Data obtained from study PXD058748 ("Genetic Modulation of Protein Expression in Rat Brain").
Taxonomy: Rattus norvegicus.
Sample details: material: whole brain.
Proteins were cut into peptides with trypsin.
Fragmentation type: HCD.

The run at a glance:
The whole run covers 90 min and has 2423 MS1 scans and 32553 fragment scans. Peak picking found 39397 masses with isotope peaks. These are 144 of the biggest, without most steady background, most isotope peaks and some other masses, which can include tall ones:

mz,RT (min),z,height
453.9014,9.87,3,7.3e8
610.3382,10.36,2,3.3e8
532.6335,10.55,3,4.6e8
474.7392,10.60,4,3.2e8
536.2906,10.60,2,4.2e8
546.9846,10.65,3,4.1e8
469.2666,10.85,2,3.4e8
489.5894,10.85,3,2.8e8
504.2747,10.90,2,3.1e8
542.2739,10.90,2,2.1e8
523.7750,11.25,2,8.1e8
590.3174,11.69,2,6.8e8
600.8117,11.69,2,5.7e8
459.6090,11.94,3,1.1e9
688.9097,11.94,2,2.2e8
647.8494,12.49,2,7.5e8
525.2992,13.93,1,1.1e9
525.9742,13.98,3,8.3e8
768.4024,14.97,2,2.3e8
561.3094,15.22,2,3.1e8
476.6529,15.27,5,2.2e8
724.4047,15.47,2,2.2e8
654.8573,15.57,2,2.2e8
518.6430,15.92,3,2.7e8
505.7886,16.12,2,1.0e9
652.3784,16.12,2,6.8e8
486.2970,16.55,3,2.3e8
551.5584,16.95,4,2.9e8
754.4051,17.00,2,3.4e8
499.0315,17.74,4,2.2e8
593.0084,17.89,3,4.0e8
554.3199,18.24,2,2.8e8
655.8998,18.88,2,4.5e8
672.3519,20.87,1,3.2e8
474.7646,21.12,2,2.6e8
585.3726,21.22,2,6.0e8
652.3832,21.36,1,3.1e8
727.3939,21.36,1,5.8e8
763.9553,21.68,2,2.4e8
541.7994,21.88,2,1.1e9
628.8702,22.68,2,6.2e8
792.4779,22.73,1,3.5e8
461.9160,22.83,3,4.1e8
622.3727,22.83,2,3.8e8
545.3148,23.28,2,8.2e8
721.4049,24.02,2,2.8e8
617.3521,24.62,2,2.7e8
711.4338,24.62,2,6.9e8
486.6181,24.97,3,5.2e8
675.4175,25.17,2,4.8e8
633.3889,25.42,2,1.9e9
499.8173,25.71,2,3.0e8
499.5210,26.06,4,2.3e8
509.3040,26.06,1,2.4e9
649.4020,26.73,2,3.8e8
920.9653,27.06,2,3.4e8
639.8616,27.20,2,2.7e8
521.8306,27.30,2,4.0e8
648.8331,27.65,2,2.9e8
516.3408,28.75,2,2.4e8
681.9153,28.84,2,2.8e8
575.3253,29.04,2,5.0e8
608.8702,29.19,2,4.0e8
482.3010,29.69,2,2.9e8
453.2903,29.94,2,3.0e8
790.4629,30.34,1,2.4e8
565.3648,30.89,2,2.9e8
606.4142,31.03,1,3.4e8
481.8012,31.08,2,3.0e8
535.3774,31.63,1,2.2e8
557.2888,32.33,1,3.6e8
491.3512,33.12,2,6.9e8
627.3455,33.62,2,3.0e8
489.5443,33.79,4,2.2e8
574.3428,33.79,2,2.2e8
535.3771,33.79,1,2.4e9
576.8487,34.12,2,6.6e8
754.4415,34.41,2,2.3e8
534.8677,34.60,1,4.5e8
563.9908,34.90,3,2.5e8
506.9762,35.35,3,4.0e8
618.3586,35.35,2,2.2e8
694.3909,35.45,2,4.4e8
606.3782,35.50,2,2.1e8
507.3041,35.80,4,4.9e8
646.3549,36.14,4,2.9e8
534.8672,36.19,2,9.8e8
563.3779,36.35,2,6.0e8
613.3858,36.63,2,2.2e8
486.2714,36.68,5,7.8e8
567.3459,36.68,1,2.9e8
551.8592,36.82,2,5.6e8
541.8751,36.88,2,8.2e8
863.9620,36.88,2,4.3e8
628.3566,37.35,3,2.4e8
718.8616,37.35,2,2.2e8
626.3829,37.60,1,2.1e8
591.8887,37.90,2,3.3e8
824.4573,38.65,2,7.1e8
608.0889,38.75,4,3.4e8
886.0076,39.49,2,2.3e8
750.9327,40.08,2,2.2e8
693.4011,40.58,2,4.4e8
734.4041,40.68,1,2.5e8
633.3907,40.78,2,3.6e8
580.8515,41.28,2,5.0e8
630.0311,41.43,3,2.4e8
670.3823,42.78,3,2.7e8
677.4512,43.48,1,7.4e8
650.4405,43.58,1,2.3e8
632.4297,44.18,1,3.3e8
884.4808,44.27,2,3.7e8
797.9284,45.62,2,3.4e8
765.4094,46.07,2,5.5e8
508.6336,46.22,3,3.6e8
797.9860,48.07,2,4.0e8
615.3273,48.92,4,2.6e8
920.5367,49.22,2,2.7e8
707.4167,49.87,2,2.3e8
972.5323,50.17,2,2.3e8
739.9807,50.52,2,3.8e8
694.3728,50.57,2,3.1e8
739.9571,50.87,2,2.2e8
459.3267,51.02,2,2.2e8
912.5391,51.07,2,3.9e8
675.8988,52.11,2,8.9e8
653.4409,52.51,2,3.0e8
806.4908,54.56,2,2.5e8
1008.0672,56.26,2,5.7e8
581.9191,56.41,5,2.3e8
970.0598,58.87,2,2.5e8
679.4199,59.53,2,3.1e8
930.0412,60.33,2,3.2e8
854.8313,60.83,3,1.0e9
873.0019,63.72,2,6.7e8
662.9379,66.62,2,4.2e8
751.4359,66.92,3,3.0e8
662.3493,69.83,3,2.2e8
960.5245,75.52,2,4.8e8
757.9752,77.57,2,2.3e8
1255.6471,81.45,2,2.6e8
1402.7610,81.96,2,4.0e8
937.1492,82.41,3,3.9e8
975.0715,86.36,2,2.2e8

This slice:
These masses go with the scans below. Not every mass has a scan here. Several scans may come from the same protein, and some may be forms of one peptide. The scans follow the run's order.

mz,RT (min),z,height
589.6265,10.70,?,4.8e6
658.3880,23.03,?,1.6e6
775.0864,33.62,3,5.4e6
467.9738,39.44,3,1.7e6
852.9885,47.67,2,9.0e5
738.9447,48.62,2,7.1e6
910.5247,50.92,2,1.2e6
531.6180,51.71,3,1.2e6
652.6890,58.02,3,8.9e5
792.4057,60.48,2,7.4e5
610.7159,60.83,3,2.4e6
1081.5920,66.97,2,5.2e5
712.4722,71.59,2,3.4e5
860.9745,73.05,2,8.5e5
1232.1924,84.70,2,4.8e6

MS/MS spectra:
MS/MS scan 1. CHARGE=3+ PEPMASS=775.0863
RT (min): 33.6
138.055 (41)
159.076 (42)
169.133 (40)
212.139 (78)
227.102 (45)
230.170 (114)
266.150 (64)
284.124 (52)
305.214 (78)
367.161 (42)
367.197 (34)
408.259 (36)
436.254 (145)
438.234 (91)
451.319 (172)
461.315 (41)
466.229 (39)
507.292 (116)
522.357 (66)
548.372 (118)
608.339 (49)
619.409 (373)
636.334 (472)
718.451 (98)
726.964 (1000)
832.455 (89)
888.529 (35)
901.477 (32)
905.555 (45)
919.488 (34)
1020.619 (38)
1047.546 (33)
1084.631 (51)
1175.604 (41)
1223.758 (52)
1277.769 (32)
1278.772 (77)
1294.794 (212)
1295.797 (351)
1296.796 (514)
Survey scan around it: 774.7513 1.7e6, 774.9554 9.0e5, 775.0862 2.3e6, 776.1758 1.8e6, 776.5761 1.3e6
Best hit: [+304.2071]-MAEPVSAGQPEGM[+15.9949]VPAK[+304.2071] (confidence 90%)
From: G protein-regulated inducer of neurite outgrowth 1 (Gprin1, A0A8I6AJM0)
Identified fragments:
- b3, 636.334
- y3, 619.409
- y1, 451.319
- b1, 436.254
- b2, 507.292
- b5, 832.455
- tag ion, 305.214
- y2, 522.357
- int(PEG), 284.124
- y8-CH4SO, 1084.631
- a3, 608.339
- b9, 1175.604
- a1, 408.259
- b6, 919.488
- b8, 1047.546
- b6-H2O, 901.477

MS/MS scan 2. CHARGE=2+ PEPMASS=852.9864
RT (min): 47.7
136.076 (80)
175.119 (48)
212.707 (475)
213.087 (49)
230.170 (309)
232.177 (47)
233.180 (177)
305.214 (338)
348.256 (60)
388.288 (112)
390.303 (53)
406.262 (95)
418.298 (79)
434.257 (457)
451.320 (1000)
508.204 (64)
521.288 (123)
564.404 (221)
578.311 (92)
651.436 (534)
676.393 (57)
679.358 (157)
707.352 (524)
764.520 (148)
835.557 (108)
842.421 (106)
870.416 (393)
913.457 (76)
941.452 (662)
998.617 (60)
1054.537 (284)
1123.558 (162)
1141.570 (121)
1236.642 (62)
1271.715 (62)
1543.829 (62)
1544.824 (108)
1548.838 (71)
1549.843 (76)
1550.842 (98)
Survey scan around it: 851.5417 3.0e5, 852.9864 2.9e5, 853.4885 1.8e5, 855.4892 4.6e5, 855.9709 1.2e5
Best hit: [+304.2071]-ESGEYAISIK[+304.2071] (confidence 99%)
From: Vav guanine nucleotide exchange factor 3 (Vav3, F1LWB1)
Identified fragments:
- y1, 451.320
- b6, 941.452
- y3, 651.436
- b4, 707.352
- b1, 434.257
- b5, 870.416
- tag ion, 305.214
- b7, 1054.537
- y2, 564.404
- b8-H2O, 1123.558
- a4, 679.358
- y4, 764.520
- b2, 521.288
- b8, 1141.570
- y5, 835.557
- a5, 842.421
- a1, 406.262
- b3, 578.311
- immonium Y, 136.076
- a6, 913.457
- y9, 1271.715
- b9-H2O, 1236.642
- y6, 998.617

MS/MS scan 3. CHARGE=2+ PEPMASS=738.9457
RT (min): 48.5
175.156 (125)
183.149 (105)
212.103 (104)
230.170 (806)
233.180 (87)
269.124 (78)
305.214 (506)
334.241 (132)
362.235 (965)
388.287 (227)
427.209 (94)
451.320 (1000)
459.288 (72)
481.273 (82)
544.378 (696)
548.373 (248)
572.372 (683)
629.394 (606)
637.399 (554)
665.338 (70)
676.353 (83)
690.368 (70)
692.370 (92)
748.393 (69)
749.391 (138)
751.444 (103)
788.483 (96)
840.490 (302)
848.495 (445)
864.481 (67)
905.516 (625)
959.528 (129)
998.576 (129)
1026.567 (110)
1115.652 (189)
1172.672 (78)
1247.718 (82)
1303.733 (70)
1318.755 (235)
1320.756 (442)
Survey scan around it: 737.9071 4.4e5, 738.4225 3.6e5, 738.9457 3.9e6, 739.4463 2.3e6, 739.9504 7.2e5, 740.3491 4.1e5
Best hit: [+304.2071]-GPLGPNWK[+304.2071] (confidence 99%)
From: Phosphatidylinositol transfer protein alpha isoform (Pitpna, P16446) (or a close relative)
Identified fragments:
- y1, 451.320
- b1, 362.235
- a3, 544.378
- b3, 572.372
- y5, 905.516
- b4, 629.394
- y2, 637.399
- tag ion, 305.214
- y4, 848.495
- b6, 840.490
- y7, 1115.652
- a1, 334.241
- a7, 998.576
- b7, 1026.567
- int(PN), 212.103
- y3, 751.444
- int(GPN), 269.124
- b2, 459.288
- int(PLGPNW), 665.338

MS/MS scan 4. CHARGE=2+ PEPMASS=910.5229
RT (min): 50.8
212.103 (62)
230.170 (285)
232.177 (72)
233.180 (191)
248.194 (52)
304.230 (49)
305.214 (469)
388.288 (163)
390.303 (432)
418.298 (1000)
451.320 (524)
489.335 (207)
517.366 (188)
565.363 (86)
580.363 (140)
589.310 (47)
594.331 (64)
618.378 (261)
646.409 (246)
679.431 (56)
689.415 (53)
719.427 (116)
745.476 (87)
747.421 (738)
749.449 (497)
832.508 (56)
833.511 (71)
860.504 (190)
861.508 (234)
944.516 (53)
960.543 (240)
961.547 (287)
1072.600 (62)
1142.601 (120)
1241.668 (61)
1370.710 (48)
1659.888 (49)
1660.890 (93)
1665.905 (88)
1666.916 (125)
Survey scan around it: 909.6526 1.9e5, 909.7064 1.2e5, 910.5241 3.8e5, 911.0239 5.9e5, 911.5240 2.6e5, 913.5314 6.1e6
Best hit: [+304.2071]-LAEEIPNPSNK[+304.2071] (confidence 99%)
From: Importin-13 (Ipo13, A0A8I6ADX9)
Identified fragments:
- b1, 418.298
- b4, 747.421
- y1, 451.320
- y4, 749.449
- tag ion, 305.214
- a1, 390.303
- y6 iso1, 961.547
- b3, 618.378
- y6, 960.543
- b2, 489.335
- b5, 860.504
- a4, 719.427
- y2, 565.363
- int(PN), 212.103
- a5, 832.508

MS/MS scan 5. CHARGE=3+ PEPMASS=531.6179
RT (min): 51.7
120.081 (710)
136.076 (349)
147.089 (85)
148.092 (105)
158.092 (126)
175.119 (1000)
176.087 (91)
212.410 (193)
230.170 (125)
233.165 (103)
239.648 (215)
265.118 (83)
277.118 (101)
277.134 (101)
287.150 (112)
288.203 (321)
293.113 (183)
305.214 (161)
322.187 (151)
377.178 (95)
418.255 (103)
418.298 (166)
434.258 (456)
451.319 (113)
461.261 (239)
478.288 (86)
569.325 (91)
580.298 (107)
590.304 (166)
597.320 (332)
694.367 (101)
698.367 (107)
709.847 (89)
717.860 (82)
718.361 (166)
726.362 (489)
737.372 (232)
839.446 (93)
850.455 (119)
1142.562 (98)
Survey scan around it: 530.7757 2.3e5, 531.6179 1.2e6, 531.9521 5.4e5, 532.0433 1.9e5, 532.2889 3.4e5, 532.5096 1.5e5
Best hit: [+304.2071]-EYELFEFRR (confidence 99%)
From: Vacuolar protein sorting-associated protein 45 (Vps45, O08700)
Identified fragments:
- y1, 175.119
- immonium F, 120.081
- b3, 726.362
- b1, 434.258
- immonium Y, 136.076
- b2, 597.320
- y3-NH3, 461.261
- y5-NH3, 737.372
- y3++, 239.648
- int(YE), 293.113
- y4-NH3, 590.304
- tag ion, 305.214
- y1-NH3, 158.092
- y6-NH3, 850.455
- y8++, 580.298
- a3, 698.367
- int(FE), 277.118
- y8-NH3, 1142.562
- b4, 839.446
- a2, 569.325
- y3, 478.288
- int(YE-CO), 265.118

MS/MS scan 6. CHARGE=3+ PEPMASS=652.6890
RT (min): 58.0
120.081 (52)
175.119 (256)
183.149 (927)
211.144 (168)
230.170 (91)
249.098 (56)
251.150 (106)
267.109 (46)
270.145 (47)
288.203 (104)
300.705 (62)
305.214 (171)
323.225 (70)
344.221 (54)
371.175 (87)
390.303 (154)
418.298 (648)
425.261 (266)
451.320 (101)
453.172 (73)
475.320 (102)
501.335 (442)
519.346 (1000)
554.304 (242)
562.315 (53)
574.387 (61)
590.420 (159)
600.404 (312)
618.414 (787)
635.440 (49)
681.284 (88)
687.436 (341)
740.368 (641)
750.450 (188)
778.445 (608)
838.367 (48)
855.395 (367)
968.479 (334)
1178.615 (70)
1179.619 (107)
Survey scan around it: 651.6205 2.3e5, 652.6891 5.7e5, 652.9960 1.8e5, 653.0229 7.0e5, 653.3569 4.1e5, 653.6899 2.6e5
Best hit: [+304.2071]-LTVC[+57.0215]PIIDGEEHLR (confidence 99%)
From: Leucine-rich repeat-containing protein 49 (Lrrc49, F7FG58)
Identified fragments:
- b2, 519.346
- int(PI-CO), 183.149
- b3, 618.414
- b1, 418.298
- y6, 740.368
- b4, 778.445
- b2-H2O, 501.335
- y7, 855.395
- y8, 968.479
- b3-H2O, 600.404
- y3, 425.261
- y1, 175.119
- y4, 554.304
- a4, 750.450
- tag ion, 305.214
- int(PI), 211.144
- a3, 590.420
- a1, 390.303
- int(HL), 251.150
- y2, 288.203
- int(C[+57.0215]PI), 371.175
- int(GEEH), 453.172
- y10, 1178.615
- int(EH-H2O), 249.098
- y7-NH3, 838.367
- int(EH), 267.109

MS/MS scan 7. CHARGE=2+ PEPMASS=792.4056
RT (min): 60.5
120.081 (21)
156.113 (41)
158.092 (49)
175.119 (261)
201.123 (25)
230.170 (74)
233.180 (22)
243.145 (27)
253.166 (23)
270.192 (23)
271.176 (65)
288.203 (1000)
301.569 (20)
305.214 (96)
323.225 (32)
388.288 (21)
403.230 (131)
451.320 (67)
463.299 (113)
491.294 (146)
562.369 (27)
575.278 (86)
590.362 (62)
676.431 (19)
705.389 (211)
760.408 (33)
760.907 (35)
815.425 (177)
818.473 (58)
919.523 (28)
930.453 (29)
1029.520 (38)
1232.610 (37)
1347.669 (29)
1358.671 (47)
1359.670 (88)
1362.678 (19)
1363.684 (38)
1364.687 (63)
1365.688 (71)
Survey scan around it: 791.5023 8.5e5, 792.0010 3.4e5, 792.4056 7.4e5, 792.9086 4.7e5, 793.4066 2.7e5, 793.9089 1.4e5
Best hit: [+304.2071]-WVDLTM[+15.9949]DDIR (confidence 99%)
From: Phosphatidylinositol transfer protein alpha isoform (Pitpna, P16446)
Identified fragments:
- y2, 288.203
- y1, 175.119
- b3, 705.389
- y7-CH4SO, 815.425
- b1, 491.294
- y3, 403.230
- a1, 463.299
- tag ion, 305.214
- y2-NH3, 271.176
- b2, 590.362
- b4, 818.473
- y1-NH3, 158.092
- y9-CH4SO, 1029.520
- b8-CH4SO, 1232.610
- precursor-CH4SO++ iso1, 760.907
- precursor-CH4SO++, 760.408
- y8-CH4SO, 930.453
- b5, 919.523
- a2, 562.369
- y2-H2O, 270.192

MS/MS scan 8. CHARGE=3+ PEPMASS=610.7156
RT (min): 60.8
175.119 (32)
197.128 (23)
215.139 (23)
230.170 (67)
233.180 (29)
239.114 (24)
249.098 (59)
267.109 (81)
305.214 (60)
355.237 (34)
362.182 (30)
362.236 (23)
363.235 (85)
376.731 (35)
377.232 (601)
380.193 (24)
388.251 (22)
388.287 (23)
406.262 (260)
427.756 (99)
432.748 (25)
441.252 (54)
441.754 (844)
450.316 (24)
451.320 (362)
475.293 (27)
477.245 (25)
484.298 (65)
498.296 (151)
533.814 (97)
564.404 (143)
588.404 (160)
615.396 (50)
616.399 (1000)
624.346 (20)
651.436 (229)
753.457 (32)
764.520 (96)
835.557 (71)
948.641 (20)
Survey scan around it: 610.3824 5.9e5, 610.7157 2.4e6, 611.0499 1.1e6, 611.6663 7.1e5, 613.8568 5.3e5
Best hit: [+304.2071]-TPLHEIALSIK[+304.2071] (confidence 99%)
From: ATP-dependent RNA helicase A (Dhx9, A0A8I6ABZ7)
Identified fragments:
- b3, 616.399
- b5++, 441.754
- b4++, 377.232
- y1, 451.320
- b1, 406.262
- y3, 651.436
- a3, 588.404
- b6++, 498.296
- y2, 564.404
- b7++, 533.814
- y4, 764.520
- int(HE), 267.109
- y5, 835.557
- tag ion, 305.214
- int(HE-H2O), 249.098
- b4, 753.457
- int(LHE-H2O), 362.182
- b5-H2O++, 432.748
- int(PLHE), 477.245
- int(HE-CO), 239.114
- int(LHE), 380.193
- y6, 948.641

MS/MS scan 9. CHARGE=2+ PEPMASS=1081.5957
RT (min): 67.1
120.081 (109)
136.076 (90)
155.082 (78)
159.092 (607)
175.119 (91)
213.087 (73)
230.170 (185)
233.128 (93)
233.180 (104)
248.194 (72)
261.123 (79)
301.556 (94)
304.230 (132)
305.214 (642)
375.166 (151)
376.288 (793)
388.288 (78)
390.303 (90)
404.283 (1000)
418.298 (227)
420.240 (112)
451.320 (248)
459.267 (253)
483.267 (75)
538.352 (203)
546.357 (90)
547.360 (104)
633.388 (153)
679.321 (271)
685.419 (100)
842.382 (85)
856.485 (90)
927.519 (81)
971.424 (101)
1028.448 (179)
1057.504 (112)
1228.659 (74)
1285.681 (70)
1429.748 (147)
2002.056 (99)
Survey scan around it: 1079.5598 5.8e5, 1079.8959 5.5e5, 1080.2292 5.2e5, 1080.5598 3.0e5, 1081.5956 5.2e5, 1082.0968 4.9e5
Best hit: [+304.2071]-VPYNVGPGFAGNFSK[+304.2071] (confidence 99%)
From: Glutamate carboxypeptidase 2 (Folh1, P70627)
Identified fragments:
- b1, 404.283
- a1, 376.288
- tag ion, 305.214
- y1, 451.320
- y2, 538.352
- int(PYN), 375.166
- immonium F, 120.081
- y3, 685.419
- immonium Y, 136.076
- y5, 856.485
- y6, 927.519
- y9, 1228.659
- y10, 1285.681

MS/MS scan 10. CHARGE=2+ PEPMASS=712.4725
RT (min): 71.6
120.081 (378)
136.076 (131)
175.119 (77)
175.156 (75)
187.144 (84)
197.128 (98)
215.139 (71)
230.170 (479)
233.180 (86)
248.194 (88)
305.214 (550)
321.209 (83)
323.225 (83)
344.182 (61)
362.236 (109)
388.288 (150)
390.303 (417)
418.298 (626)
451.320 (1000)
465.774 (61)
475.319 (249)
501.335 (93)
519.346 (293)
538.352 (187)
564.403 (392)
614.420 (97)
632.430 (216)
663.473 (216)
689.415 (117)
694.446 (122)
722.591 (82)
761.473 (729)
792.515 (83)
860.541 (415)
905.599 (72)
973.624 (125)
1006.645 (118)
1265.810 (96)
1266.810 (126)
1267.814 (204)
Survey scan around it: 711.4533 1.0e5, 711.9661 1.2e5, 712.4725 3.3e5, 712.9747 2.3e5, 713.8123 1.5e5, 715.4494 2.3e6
Best hit: [+304.2071]-LTLEVLK[+304.2071] (confidence 90%)
From: Histidine ammonia-lyase (Hal, P21213)
Identified fragments:
- y1, 451.320
- b4, 761.473
- b1, 418.298
- tag ion, 305.214
- a1, 390.303
- b5, 860.541
- y2, 564.403
- b2, 519.346
- b3, 632.430
- y3, 663.473
- b6, 973.624
- y6, 1006.645
- int(TL-H2O), 197.128
- b3-H2O, 614.420
- b2-H2O, 501.335
- int(TL-CO), 187.144
- y4, 792.515
- y5, 905.599
- int(TL), 215.139
- int(TLE), 344.182

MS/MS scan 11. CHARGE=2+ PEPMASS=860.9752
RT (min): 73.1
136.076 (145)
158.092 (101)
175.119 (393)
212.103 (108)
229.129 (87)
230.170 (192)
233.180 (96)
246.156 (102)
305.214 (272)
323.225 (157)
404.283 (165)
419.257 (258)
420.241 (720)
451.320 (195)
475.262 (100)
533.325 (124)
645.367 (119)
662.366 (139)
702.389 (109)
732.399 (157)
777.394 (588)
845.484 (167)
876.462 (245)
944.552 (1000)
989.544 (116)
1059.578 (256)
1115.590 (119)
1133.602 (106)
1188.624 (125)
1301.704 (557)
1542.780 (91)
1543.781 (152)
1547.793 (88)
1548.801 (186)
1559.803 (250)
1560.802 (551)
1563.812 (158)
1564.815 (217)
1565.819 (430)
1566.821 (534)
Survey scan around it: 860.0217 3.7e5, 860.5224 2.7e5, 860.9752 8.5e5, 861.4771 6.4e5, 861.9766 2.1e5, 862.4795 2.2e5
Best hit: [+304.2071]-DIEDVLSGIQTAR (confidence 99%)
From: Calcium uptake protein 2, mitochondrial (Micu2, Q99P63)
Identified fragments:
- y9, 944.552
- b1, 420.241
- b4, 777.394
- y12, 1301.704
- y1, 175.119
- tag ion, 305.214
- y10, 1059.578
- b5, 876.462
- y8, 845.484
- y7, 732.399
- b3, 662.366
- y11, 1188.624
- b2, 533.325
- b8-H2O, 1115.590
- y6, 645.367
- b6, 989.544
- b8, 1133.602
- y2, 246.156
- y1-NH3, 158.092
- y4, 475.262
- y2-NH3, 229.129

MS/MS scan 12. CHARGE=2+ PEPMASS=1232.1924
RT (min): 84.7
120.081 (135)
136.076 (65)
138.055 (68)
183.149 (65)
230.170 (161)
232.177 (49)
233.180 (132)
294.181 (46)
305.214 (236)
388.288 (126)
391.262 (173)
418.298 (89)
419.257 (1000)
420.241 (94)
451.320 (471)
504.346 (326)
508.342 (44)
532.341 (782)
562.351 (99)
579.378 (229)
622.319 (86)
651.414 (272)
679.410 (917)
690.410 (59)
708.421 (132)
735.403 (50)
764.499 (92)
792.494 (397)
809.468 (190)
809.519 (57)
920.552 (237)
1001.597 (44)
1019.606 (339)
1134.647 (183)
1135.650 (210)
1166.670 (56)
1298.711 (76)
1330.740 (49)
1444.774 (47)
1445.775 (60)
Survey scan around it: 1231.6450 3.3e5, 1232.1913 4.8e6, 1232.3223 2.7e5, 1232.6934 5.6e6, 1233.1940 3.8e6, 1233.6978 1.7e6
Best hit: [+304.2071]-NLFIQVDYFPLTEQK[+304.2071] (confidence 99%)
From: Contactin-associated protein 1 (Cntnap1, P97846)
Identified fragments:
- b1, 419.257
- b3, 679.410
- b2, 532.341
- y1, 451.320
- b4, 792.494
- a2, 504.346
- a3, 651.414
- b5, 920.552
- tag ion, 305.214
- y2, 579.378
- b7 iso1, 1135.650
- y4, 809.468
- b7, 1134.647
- a1, 391.262
- immonium F, 120.081
- y3, 708.421
- y2-NH3, 562.351
- a4, 764.499
- immonium Y, 136.076
- b9 iso1, 1445.775
- y3-H2O, 690.410
- y7, 1166.670
- b9, 1444.774

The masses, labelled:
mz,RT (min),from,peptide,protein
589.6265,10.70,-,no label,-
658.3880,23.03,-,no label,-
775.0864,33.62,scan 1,[+304.2071]-MAEPVSAGQPEGM[+15.9949]VPAK[+304.2071],Gprin1
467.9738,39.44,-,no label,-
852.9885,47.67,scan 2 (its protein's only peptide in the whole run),[+304.2071]-ESGEYAISIK[+304.2071],Vav3 (rests on one peptide)
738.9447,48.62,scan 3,[+304.2071]-GPLGPNWK[+304.2071],Pitpna (or a close relative)
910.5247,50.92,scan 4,[+304.2071]-LAEEIPNPSNK[+304.2071],Ipo13
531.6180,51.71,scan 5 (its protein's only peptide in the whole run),[+304.2071]-EYELFEFRR,Vps45 (rests on one peptide)
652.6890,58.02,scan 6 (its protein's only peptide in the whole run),[+304.2071]-LTVC[+57.0215]PIIDGEEHLR,Lrrc49 (rests on one peptide)
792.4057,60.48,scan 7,[+304.2071]-WVDLTM[+15.9949]DDIR,Pitpna
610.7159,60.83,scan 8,[+304.2071]-TPLHEIALSIK[+304.2071],Dhx9
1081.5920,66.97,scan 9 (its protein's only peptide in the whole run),[+304.2071]-VPYNVGPGFAGNFSK[+304.2071],Folh1 (rests on one peptide)
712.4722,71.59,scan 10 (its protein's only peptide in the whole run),[+304.2071]-LTLEVLK[+304.2071],Hal (rests on one peptide)
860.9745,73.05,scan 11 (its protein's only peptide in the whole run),[+304.2071]-DIEDVLSGIQTAR,Micu2 (rests on one peptide)
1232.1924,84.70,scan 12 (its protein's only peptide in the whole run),[+304.2071]-NLFIQVDYFPLTEQK[+304.2071],Cntnap1 (rests on one peptide)

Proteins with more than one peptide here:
- Scans 3 and 7: 2 peptides of Phosphatidylinositol transfer protein alpha isoform (Pitpna, P16446). These scans cover residues 172-179 and 236-245 of its 271 residues. 1 of the peptides could also come from a close relative.